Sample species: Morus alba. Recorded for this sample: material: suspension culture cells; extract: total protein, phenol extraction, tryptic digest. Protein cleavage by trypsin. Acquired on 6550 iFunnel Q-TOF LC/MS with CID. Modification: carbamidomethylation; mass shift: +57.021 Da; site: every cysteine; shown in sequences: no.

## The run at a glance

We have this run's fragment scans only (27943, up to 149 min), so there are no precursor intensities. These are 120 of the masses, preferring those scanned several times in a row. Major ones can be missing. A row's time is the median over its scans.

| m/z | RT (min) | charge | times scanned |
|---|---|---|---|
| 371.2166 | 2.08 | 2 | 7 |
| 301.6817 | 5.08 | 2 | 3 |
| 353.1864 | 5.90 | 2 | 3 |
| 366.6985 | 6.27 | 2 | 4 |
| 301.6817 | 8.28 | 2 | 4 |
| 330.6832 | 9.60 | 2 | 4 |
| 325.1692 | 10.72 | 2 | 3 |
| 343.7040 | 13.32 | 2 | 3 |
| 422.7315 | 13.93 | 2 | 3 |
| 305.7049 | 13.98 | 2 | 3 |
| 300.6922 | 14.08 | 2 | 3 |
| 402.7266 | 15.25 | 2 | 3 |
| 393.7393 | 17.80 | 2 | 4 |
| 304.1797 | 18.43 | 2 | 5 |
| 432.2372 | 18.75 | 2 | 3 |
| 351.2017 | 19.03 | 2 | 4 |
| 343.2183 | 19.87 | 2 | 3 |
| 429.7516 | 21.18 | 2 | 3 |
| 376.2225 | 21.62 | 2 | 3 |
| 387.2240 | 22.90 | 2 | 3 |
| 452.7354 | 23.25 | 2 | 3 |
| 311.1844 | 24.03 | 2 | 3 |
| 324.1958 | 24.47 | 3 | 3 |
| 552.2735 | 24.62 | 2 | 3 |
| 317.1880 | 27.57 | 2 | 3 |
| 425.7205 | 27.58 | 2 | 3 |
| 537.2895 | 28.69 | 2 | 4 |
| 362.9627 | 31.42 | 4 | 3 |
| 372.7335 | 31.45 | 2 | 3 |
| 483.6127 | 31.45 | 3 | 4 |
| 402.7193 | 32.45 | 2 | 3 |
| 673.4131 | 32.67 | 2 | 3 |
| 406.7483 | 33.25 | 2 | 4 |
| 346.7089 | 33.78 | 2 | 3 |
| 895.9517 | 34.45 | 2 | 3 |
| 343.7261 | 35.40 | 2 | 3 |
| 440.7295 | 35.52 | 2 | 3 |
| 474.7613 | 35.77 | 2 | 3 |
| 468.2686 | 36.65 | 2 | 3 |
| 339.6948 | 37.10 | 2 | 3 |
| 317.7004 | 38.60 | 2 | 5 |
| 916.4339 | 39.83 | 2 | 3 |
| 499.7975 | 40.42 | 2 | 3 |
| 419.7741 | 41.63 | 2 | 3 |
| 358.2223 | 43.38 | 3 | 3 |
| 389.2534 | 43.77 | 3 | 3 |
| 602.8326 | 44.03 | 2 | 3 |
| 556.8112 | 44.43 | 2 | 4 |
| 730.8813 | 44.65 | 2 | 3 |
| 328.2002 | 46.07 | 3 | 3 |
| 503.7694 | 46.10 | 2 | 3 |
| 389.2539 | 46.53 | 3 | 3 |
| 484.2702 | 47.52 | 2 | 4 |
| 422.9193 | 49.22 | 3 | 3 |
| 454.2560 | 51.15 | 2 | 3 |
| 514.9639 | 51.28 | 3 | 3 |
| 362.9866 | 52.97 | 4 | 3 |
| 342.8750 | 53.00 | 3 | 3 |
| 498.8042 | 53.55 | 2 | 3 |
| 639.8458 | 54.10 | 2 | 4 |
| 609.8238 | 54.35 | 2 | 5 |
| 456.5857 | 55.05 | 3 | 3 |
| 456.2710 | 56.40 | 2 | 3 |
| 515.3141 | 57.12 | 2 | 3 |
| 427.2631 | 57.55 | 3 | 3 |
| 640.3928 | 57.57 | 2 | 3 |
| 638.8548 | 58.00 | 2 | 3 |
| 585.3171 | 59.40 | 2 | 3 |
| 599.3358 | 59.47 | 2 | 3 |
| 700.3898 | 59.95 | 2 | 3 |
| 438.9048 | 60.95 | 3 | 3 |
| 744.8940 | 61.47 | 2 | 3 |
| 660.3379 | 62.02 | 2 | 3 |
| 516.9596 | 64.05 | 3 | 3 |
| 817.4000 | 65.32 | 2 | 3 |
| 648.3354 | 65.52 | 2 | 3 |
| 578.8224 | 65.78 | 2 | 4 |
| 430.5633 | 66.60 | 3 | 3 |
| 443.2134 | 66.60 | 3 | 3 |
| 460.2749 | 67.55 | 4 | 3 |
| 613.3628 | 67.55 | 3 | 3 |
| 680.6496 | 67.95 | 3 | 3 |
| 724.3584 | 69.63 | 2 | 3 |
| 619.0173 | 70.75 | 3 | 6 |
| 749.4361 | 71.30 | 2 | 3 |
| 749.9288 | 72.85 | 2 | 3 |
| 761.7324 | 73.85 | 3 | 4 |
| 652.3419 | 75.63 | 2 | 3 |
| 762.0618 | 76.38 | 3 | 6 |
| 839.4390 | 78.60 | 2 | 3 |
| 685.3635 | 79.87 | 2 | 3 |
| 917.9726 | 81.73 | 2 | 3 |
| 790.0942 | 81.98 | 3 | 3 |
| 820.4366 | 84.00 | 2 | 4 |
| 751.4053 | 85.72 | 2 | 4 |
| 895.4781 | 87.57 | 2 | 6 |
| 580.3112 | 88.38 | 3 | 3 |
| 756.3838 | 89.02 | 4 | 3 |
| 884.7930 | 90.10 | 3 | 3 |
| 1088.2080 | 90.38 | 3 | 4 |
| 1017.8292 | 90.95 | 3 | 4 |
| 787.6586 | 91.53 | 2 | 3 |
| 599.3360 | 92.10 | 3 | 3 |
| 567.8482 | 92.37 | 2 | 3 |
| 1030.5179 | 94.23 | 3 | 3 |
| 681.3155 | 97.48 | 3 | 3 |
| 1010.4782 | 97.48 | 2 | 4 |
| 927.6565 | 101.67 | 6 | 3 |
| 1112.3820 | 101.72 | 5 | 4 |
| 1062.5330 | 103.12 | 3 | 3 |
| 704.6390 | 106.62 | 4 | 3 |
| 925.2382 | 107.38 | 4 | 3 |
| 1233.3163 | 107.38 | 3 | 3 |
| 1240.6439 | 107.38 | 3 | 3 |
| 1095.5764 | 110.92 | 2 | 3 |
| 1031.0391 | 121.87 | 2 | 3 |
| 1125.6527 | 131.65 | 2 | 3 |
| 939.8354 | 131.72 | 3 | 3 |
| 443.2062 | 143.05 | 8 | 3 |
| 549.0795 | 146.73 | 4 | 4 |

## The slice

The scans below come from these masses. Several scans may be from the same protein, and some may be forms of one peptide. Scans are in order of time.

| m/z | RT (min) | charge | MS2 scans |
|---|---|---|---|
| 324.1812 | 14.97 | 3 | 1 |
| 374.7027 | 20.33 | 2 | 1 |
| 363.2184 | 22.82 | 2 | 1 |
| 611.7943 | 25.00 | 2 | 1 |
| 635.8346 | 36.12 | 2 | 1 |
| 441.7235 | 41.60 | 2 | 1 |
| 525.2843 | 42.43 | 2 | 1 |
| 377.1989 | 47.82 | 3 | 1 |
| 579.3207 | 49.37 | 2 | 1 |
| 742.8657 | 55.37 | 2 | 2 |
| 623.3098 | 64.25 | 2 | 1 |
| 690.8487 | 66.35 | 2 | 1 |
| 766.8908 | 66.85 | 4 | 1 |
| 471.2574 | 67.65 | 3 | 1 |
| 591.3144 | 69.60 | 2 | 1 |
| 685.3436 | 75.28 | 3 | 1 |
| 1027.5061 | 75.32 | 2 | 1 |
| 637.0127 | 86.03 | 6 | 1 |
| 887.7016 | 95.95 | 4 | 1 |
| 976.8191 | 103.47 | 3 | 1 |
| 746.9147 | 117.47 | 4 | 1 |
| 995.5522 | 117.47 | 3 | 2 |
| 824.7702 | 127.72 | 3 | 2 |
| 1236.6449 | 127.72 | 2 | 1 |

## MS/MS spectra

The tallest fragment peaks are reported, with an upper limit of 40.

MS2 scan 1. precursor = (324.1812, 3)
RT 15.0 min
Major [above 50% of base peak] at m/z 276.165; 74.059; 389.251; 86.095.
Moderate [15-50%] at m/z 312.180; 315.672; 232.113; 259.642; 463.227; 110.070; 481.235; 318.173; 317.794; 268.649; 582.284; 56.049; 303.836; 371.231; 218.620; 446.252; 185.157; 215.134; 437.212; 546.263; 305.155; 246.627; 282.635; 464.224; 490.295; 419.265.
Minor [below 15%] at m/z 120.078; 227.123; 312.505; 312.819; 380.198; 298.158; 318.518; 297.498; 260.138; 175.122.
Interpretation: HIETTITR, 95%
From: Stromal 70 kDa heat shock-related protein (L484_002330, W9R0D5, Morus notabilis)
Peaks accounted for: 276.17 y2; 74.06 immonium T; 389.25 y3; 86.10 immonium L/I; 232.11 b4-H2O 2+; 463.23 b4-H2O; 110.07 immonium H; 481.24 b4; 318.17 p-H2O 3+; 582.28 b5; 371.23 y3-H2O; 282.64 b5-H2O 2+; 490.30 y4; 380.20 b3; 175.12 y1

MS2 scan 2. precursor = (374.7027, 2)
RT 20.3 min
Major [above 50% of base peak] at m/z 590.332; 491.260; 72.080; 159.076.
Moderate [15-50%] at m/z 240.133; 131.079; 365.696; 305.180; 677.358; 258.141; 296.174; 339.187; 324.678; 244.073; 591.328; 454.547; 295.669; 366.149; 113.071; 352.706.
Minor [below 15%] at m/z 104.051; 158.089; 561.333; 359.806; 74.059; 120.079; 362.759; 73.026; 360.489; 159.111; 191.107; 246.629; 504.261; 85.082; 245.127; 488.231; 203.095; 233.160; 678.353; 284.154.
Interpretation: ASVWGTK, 85%
From: DA protein (A0A6C0TJ96, Morus alba)
Peaks accounted for: 590.33 y5; 491.26 y4; 72.08 immonium V; 159.08 b2; 240.13 b3-H2O; 131.08 a2; 365.70 p-H2O 2+; 305.18 y3; 677.36 y6; 258.14 b3; 339.19 y6 2+; 295.67 y5 2+; 74.06 immonium T

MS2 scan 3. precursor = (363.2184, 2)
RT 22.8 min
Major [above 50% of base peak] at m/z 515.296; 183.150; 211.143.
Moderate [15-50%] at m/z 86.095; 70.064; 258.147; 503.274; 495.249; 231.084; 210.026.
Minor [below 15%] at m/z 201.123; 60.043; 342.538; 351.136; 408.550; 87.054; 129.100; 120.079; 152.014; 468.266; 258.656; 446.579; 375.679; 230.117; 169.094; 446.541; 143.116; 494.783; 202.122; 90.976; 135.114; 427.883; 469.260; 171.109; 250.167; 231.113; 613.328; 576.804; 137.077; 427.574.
Interpretation: unassigned

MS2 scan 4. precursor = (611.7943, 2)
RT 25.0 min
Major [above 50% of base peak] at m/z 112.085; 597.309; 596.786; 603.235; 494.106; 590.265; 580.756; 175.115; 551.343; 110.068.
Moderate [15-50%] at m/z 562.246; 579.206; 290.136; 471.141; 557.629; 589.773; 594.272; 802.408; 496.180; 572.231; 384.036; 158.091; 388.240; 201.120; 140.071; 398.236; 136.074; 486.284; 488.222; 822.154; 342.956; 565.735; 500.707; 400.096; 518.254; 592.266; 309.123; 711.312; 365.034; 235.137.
Interpretation: no peptide assigned

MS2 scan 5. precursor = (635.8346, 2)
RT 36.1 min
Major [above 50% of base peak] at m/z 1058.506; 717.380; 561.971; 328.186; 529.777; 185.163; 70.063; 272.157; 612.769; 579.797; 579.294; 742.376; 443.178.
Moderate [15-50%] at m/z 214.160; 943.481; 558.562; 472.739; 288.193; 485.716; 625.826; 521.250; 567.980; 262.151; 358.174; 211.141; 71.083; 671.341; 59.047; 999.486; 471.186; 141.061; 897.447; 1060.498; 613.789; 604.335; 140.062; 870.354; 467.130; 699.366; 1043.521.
Interpretation: IVDPETGSSLPR, 90%
From: 4-coumarate--CoA ligase (L484_001358, W9SE26, Morus notabilis)
Peaks accounted for: 1058.51 y10; 717.38 y7; 328.19 b3; 185.16 a2; 70.06 immonium P; 579.80 y11 2+ isotope; 579.29 y11 2+; 443.18 internal-DPET; 943.48 y9; 521.25 y10-NH3 2+; 999.49 b10; 699.37 y7-H2O

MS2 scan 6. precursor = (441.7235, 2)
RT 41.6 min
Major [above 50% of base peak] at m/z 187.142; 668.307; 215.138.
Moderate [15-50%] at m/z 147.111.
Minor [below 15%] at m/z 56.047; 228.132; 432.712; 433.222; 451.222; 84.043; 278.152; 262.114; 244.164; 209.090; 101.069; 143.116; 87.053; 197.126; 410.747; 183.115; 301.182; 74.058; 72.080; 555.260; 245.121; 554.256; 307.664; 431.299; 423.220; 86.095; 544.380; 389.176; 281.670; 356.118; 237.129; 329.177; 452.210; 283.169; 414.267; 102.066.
Interpretation: TLNFEMK, 85%
From: DA protein (A0A6C0TJ96, Morus alba)
Peaks accounted for: 187.14 a2; 668.31 y5; 215.14 b2; 147.11 y1; 228.13 internal-LN; 432.71 p-H2O 2+; 84.04 immonium E-H2O; 278.15 y2; 262.11 internal-NF; 87.05 immonium N; 197.13 b2-H2O; 301.18 a3; 74.06 a1; 554.26 y4; 86.10 immonium L/I; 389.18 y3-H2O; 329.18 b3

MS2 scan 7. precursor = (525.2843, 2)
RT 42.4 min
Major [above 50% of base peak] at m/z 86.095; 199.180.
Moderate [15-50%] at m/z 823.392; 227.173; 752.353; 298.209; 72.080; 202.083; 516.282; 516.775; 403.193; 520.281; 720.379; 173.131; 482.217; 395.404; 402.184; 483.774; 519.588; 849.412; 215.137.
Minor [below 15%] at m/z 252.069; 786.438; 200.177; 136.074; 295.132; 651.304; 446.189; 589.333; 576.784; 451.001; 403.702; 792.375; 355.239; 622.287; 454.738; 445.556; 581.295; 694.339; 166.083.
Interpretation: LLATEEFAR, 90%
From: Uncharacterized protein (L484_027672, W9RCG4, Morus notabilis)
Peaks accounted for: 86.10 immonium L/I; 199.18 a2; 823.39 y7; 227.17 b2; 752.35 y6; 298.21 b3; 516.28 p-H2O 2+; 516.78 p-NH3 2+; 403.19 y7-H2O 2+; 651.30 y5

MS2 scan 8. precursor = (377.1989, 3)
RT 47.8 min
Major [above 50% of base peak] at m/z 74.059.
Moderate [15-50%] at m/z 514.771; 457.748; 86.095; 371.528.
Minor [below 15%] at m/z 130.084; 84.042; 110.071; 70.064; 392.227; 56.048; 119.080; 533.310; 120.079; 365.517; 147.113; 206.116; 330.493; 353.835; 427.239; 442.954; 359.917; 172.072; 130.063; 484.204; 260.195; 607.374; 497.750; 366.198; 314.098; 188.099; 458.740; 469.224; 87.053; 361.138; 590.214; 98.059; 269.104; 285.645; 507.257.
Interpretation: TNMHLSWIK, 99%
From: DA protein (A0A6C0TJ96, Morus alba)
Peaks accounted for: 74.06 y1 2+; 514.77 y8 2+; 457.75 y7 2+; 86.10 immonium L/I; 371.53 p-NH3 3+; 130.08 y1-NH3; 110.07 immonium H; 392.23 y6 2+; 533.31 y4; 147.11 y1; 484.20 b4; 260.20 y2; 469.22 internal-MHLS

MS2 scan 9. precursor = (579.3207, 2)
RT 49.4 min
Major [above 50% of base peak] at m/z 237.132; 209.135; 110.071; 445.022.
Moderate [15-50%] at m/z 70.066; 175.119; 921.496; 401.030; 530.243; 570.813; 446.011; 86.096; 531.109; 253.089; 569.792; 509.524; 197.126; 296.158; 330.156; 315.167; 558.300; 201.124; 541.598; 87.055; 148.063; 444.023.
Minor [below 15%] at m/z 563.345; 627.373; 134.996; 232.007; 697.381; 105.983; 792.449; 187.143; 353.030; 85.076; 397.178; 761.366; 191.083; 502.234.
Interpretation: HVEVEYLLR, 90%
From: Chorismate mutase (L484_013210, W9RED2, Morus notabilis)
Peaks accounted for: 237.13 b2; 110.07 immonium H; 175.12 y1; 921.50 y7; 570.81 p-NH3 2+; 86.10 immonium L/I; 792.45 y6

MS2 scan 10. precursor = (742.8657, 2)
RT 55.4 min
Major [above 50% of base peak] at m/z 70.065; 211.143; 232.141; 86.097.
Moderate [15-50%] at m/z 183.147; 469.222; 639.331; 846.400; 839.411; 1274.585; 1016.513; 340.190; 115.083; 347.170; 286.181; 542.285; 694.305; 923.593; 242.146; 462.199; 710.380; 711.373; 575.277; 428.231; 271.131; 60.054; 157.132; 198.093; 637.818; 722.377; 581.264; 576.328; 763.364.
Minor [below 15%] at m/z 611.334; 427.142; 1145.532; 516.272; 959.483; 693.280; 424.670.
Interpretation: PLEEGLAEAIDDGR, 99%
From: Elongation factor 2 (L484_016271, W9R0F3, Morus notabilis)
Peaks accounted for: 70.07 immonium P; 211.14 b2; 232.14 y2; 86.10 immonium L/I; 183.15 a2; 469.22 b4; 639.33 b6; 846.40 y8; 839.41 b8; 1274.59 y12; 1016.51 y10; 340.19 b3; 347.17 y3; 462.20 y4; 710.38 b7; 575.28 y5; 1145.53 y11; 959.48 y9

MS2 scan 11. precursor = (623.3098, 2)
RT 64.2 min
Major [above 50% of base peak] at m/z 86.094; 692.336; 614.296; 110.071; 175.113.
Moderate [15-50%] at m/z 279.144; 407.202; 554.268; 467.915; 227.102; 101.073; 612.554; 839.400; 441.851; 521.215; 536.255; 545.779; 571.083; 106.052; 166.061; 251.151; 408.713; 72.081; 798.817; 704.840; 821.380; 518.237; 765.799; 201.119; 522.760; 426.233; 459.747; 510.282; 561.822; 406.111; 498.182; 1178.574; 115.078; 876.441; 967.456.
Interpretation: (fo)-HLQFPSFADR, 85%
From: Isocitrate dehydrogenase [NAD] regulatory subunit 1 (L484_006591, W9S8T8, Morus notabilis)
Peaks accounted for: 86.09 immonium L/I; 692.34 y6; 614.30 p-H2O 2+; 110.07 immonium H; 279.14 b2; 407.20 b3; 554.27 b4; 839.40 y7; 166.06 b1; 251.15 a2; 821.38 y7-H2O; 967.46 y8

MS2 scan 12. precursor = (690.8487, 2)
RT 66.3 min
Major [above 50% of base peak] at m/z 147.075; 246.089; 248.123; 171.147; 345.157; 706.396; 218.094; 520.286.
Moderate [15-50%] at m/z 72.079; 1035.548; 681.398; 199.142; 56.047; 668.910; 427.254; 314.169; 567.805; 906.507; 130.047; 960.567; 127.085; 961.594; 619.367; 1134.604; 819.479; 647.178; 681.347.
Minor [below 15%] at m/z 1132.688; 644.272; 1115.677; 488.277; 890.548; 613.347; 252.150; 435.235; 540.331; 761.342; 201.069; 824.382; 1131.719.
Interpretation: unknown

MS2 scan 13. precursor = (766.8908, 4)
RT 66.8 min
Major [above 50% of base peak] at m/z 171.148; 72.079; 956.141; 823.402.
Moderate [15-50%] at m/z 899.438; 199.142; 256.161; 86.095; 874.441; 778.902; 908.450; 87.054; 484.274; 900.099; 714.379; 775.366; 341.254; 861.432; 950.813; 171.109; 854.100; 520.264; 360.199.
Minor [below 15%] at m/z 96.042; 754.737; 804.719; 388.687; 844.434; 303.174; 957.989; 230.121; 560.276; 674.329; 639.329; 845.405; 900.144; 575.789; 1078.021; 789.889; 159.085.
Interpretation: no reliable match

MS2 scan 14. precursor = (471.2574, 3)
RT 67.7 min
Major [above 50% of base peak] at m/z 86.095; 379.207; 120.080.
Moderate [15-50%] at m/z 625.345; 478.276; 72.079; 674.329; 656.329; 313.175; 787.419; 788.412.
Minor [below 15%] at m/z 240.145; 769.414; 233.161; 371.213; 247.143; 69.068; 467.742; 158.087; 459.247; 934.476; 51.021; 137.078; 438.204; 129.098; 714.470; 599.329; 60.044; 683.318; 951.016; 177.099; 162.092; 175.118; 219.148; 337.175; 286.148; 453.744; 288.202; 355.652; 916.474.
Interpretation: TDKDLTIFVGFR, 90%
From: DA protein (A0A6C0TJ96, Morus alba)
Peaks accounted for: 86.10 immonium L/I; 379.21 y3; 120.08 immonium F; 625.35 y5; 478.28 y4; 72.08 immonium V; 674.33 b6; 656.33 b6-H2O; 313.18 y5 2+; 787.42 b7; 769.41 b7-H2O; 247.14 internal-FV; 467.74 b8 2+; 934.48 b8; 175.12 y1; 219.15 internal-FV-CO; 916.47 b8-H2O

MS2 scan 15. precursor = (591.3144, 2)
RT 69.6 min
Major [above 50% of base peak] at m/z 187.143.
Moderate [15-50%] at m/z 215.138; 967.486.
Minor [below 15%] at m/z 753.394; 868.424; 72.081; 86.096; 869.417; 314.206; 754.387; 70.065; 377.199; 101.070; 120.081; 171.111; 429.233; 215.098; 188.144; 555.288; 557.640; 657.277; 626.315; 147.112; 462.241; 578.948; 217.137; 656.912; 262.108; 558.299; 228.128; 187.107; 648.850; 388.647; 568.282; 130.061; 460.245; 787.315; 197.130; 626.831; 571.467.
Interpretation: TIVDPTNFFK, 99%
From: DA protein (A0A6C0TJ96, Morus alba)
Peaks accounted for: 187.14 a2; 215.14 b2; 967.49 y8; 753.39 y6; 868.42 y7; 72.08 immonium V; 86.10 immonium L/I; 314.21 b3; 70.07 immonium P; 377.20 y6 2+; 120.08 immonium F; 429.23 b4; 555.29 y4; 147.11 y1; 197.13 b2-H2O

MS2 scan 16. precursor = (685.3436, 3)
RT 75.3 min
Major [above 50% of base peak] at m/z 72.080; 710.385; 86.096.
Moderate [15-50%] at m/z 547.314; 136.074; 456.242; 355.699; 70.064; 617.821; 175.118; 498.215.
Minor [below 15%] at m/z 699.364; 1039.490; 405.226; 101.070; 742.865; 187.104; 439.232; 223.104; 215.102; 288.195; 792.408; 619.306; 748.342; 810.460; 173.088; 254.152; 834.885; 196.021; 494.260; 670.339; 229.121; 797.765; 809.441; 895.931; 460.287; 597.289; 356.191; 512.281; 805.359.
Interpretation: VENLYEGPLDDVYSTAIR, 99%
From: Elongation factor 2 (L484_016271, W9R0F3, Morus notabilis)
Peaks accounted for: 72.08 immonium V; 710.39 y6; 86.10 immonium L/I; 547.31 y5; 136.07 immonium Y; 456.24 b4; 355.70 y6 2+; 70.06 immonium P; 175.12 y1; 1039.49 y9; 405.23 y7 2+; 215.10 internal-DV; 792.41 y7-NH3; 619.31 b5; 748.34 b6; 229.12 b2; 809.44 y7; 460.29 y4; 805.36 b7

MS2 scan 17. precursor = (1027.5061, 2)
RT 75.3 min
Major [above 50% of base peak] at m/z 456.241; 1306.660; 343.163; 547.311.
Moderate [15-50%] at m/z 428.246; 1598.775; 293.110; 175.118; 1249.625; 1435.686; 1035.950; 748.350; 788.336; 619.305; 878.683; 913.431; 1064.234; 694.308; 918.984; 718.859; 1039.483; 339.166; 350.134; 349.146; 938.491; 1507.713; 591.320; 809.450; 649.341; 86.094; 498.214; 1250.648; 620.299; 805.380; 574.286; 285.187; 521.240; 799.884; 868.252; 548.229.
The same neutral mass as scan 16, at another charge and at about the same time. Recurring here: that scan's b4, b5, b6, y1, y5 and y7.
Interpretation: VENLYEGPLDDVYSTAIR, 90%
From: Elongation factor 2 (L484_016271, W9R0F3, Morus notabilis)
Peaks accounted for: 456.24 b4; 1306.66 y12; 343.16 b3; 547.31 y5; 428.25 a4; 1598.78 y14; 293.11 internal-YE; 175.12 y1; 1249.63 y11; 1435.69 y13; 748.35 b6; 788.34 b7-NH3; 619.31 b5; 350.13 internal-YEG; 1507.71 b13; 809.45 y7; 86.09 immonium L/I; 805.38 b7; 799.88 y14 2+

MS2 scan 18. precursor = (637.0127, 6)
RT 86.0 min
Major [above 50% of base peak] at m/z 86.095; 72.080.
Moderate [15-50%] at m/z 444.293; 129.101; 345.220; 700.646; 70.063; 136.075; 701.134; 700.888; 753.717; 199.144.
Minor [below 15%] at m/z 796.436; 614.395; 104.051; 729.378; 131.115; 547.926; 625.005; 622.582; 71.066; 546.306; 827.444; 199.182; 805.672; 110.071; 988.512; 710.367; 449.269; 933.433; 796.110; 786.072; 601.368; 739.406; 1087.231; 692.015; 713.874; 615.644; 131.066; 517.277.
Interpretation: no peptide assigned

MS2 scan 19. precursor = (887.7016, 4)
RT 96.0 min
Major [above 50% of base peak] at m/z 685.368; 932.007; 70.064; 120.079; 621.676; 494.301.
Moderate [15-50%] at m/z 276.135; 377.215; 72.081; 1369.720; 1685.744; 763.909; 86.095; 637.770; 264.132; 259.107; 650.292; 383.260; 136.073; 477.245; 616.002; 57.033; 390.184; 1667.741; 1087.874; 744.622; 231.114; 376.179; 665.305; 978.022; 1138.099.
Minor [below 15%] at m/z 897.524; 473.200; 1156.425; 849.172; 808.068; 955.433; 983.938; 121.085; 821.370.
Interpretation: FQNPEEHPFFPDVTPPSLVPPYDYPLVLHR, 60%
From: Chorismate mutase (L484_013210, W9RED2, Morus notabilis), if the peptide is right
Peaks accounted for: 685.37 y11 2+; 932.01 y16 2+; 70.06 immonium P; 120.08 immonium F; 621.68 y16 3+; 276.14 b2; 72.08 immonium V; 1369.72 y11; 1685.74 b14; 86.10 immonium L/I; 259.11 b2-NH3; 136.07 immonium Y; 390.18 b3; 1667.74 b14-H2O; 1138.10 y20 2+; 897.52 y7; 473.20 internal-PPYD; 983.94 b17 2+

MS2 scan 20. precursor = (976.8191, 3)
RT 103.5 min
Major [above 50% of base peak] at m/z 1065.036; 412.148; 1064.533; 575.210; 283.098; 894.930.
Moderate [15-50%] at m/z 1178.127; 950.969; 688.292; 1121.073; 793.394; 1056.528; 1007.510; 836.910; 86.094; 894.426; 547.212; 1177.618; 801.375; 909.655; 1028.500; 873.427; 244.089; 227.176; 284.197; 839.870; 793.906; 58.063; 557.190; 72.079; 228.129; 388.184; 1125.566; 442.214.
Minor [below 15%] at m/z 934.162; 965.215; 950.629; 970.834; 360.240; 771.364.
Interpretation: (pyro)-QGNEYLINLIDSPGHVDFSSEVTAALR, 90%
From: Elongation factor 2 (L484_016271, W9R0F3, Morus notabilis)
Peaks accounted for: 1065.04 y20 2+ isotope; 412.15 b4; 1064.53 y20 2+; 575.21 b5; 894.93 y17 2+ isotope; 1178.13 y22 2+ isotope; 950.97 y18 2+; 688.29 b6; 1121.07 y21 2+; 793.39 y15 2+; 1007.51 y19 2+; 836.91 y16 2+; 86.09 immonium L/I; 894.43 y17 2+; 547.21 a5; 1177.62 y22 2+; 801.38 b7; 1028.50 b9; 227.18 internal-LI; 557.19 b5-H2O; 72.08 immonium V

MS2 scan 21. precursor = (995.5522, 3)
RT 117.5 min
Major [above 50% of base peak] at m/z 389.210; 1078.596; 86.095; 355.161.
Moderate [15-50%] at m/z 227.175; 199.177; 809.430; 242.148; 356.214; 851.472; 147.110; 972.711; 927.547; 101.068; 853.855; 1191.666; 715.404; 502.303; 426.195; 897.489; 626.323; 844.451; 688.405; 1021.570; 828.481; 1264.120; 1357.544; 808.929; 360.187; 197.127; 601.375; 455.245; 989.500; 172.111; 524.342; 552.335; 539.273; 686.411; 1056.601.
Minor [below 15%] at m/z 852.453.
Interpretation: LLEPVYLVEIQAPEQALGGIYSVLNQK, 99%
From: Elongation factor 2 (L484_016271, W9R0F3, Morus notabilis)
Peaks accounted for: 389.21 y3; 1078.60 y10; 86.10 immonium L/I; 355.16 internal-PEQ; 227.18 b2; 199.18 a2; 242.15 internal-IQ; 356.21 b3; 851.47 y7; 927.55 b8; 1191.67 y11; 715.40 b6; 502.30 y4; 426.20 internal-QAPE; 844.45 y16 2+; 688.41 y6; 1021.57 y9; 828.48 b7; 808.93 y15 2+; 197.13 internal-PV; 601.38 y5; 524.34 a5; 552.34 b5; 1056.60 b9

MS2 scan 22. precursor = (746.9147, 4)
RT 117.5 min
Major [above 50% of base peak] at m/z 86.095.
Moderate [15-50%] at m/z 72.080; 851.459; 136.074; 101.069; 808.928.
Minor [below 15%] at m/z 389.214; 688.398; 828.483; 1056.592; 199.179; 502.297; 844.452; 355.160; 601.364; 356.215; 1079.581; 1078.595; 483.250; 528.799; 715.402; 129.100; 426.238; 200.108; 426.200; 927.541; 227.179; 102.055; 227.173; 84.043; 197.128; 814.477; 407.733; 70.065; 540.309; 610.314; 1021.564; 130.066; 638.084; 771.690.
Same neutral mass as scan 21, at another charge and at about the same time. Recurring here: that scan's y4, y5, y6, y7, y9, y10, y15 2+ and y16 2+.
Interpretation: LLEPVYLVEIQAPEQALGGIYSVLNQK, 99%
From: Elongation factor 2 (L484_016271, W9R0F3, Morus notabilis)
Peaks accounted for: 86.10 immonium L/I; 72.08 immonium V; 851.46 y7; 136.07 immonium Y; 808.93 y15 2+; 389.21 y3; 688.40 y6; 828.48 b7; 1056.59 b9; 199.18 a2; 502.30 y4; 844.45 y16 2+; 355.16 internal-PEQ; 601.36 y5; 356.22 b3; 1078.60 y10; 715.40 b6; 129.10 y1-H2O; 426.24 y7 2+; 927.54 b8; 102.06 immonium E; 227.17 b2; 84.04 immonium E-H2O; 197.13 internal-PV; 70.07 immonium P; 1021.56 y9

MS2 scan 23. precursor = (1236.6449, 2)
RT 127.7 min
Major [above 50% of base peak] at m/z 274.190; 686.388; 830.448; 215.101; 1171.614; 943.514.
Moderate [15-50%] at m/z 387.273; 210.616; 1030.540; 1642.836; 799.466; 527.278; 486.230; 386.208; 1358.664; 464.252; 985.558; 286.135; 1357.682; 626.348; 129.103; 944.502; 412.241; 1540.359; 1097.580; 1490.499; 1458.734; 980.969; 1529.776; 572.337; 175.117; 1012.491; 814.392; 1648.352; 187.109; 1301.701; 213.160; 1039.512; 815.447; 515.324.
Interpretation: DVAQLVGFLATDAGEWINGQIVR, 99%
From: fructose-bisphosphate aldolase (L484_022958, W9RFS1, Morus notabilis)
Peaks accounted for: 274.19 y2; 686.39 y6; 830.45 b8; 215.10 b2; 1171.61 y10; 943.51 b9; 387.27 y3; 1642.84 y15; 799.47 y7; 527.28 b5; 486.23 internal-GEWI; 1358.66 b14; 985.56 y8; 286.14 b3; 1357.68 y12; 626.35 b6; 1097.58 b11-H2O; 1458.73 y13; 1529.78 y14; 572.34 y5; 175.12 y1; 187.11 a2; 213.16 internal-LV; 515.32 y4

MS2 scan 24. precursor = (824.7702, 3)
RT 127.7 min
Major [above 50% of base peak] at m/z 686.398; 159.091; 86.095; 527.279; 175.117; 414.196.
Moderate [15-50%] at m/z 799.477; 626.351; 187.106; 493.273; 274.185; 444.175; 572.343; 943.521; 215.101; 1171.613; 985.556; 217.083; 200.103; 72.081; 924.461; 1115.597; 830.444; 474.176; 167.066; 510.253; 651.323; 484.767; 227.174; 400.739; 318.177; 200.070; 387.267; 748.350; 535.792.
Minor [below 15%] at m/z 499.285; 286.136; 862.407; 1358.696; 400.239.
Same neutral mass as scan 23, at another charge and at about the same time. Recurring here: scan 23's y1, y2, y3, y5, y6, y7, y8 and y10.
Interpretation: DVAQLVGFLATDAGEWINGQIVR, 99%
From: fructose-bisphosphate aldolase (L484_022958, W9RFS1, Morus notabilis)
Peaks accounted for: 686.40 y6; 159.09 immonium W; 86.10 immonium L/I; 527.28 b5; 175.12 y1; 414.20 b4; 799.48 y7; 626.35 b6; 187.11 a2; 493.27 y8 2+; 274.19 y2; 572.34 y5; 943.52 b9; 215.10 b2; 1171.61 y10; 985.56 y8; 200.10 internal-AQ; 72.08 immonium V; 1115.60 b11; 830.44 b8; 510.25 b5-NH3; 484.77 y8-NH3 2+; 318.18 internal-GFL; 387.27 y3; 499.29 a5; 286.14 b3; 1358.70 b14; 400.24 y7 2+

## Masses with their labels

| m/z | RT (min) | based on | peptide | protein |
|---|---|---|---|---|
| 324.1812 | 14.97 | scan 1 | HIETTITR | Stromal 70 kDa heat shock-related protein (W9R0D5) |
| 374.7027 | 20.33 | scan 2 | ASVWGTK | DA protein (A0A6C0TJ96) |
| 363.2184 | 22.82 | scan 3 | no label | - |
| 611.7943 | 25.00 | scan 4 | no label | - |
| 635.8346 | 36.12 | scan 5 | IVDPETGSSLPR | 4-coumarate--CoA ligase (W9SE26) |
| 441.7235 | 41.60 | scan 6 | TLNFEMK | DA protein (A0A6C0TJ96) |
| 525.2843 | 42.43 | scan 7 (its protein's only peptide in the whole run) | LLATEEFAR | Uncharacterized protein (W9RCG4) (rests on one peptide) |
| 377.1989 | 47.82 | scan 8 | TNMHLSWIK | DA protein (A0A6C0TJ96) |
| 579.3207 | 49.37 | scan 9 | HVEVEYLLR | Chorismate mutase (W9RED2) |
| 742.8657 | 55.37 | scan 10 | PLEEGLAEAIDDGR | Elongation factor 2 (W9R0F3) |
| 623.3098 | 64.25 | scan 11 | (fo)-HLQFPSFADR | Isocitrate dehydrogenase [NAD] regulatory subunit 1 (W9S8T8) |
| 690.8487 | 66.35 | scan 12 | no label | - |
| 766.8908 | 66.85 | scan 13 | no label | - |
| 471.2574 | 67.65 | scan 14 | TDKDLTIFVGFR | DA protein (A0A6C0TJ96) |
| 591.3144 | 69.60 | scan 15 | TIVDPTNFFK | DA protein (A0A6C0TJ96) |
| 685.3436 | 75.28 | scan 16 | VENLYEGPLDDVYSTAIR | Elongation factor 2 (W9R0F3) |
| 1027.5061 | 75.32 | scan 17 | VENLYEGPLDDVYSTAIR | Elongation factor 2 (W9R0F3) |
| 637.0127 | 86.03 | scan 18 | no label | - |
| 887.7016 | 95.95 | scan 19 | FQNPEEHPFFPDVTPPSLVPPYDYPLVLHR (uncertain) | Chorismate mutase (W9RED2), if the peptide is right |
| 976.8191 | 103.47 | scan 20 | (pyro)-QGNEYLINLIDSPGHVDFSSEVTAALR | Elongation factor 2 (W9R0F3) |
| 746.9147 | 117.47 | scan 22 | LLEPVYLVEIQAPEQALGGIYSVLNQK | Elongation factor 2 (W9R0F3) |
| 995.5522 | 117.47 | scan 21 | LLEPVYLVEIQAPEQALGGIYSVLNQK | Elongation factor 2 (W9R0F3) |
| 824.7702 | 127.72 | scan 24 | DVAQLVGFLATDAGEWINGQIVR | fructose-bisphosphate aldolase (W9RFS1) |
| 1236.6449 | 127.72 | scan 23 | DVAQLVGFLATDAGEWINGQIVR | fructose-bisphosphate aldolase (W9RFS1) |

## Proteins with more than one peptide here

- Scans 2, 6, 8, 14 and 15: 5 peptides of DA protein (A0A6C0TJ96, Morus alba). These scans cover residues 285-296, 372-378, 457-465, 506-512 and 526-535 of its 550 residues.
- Scans 10, 16, 17, 20, 21 and 22: 4 peptides of Elongation factor 2 (L484_016271, W9R0F3, Morus notabilis). These scans cover residues 132-158, 389-406, 631-644 and 763-789 of its 881 residues.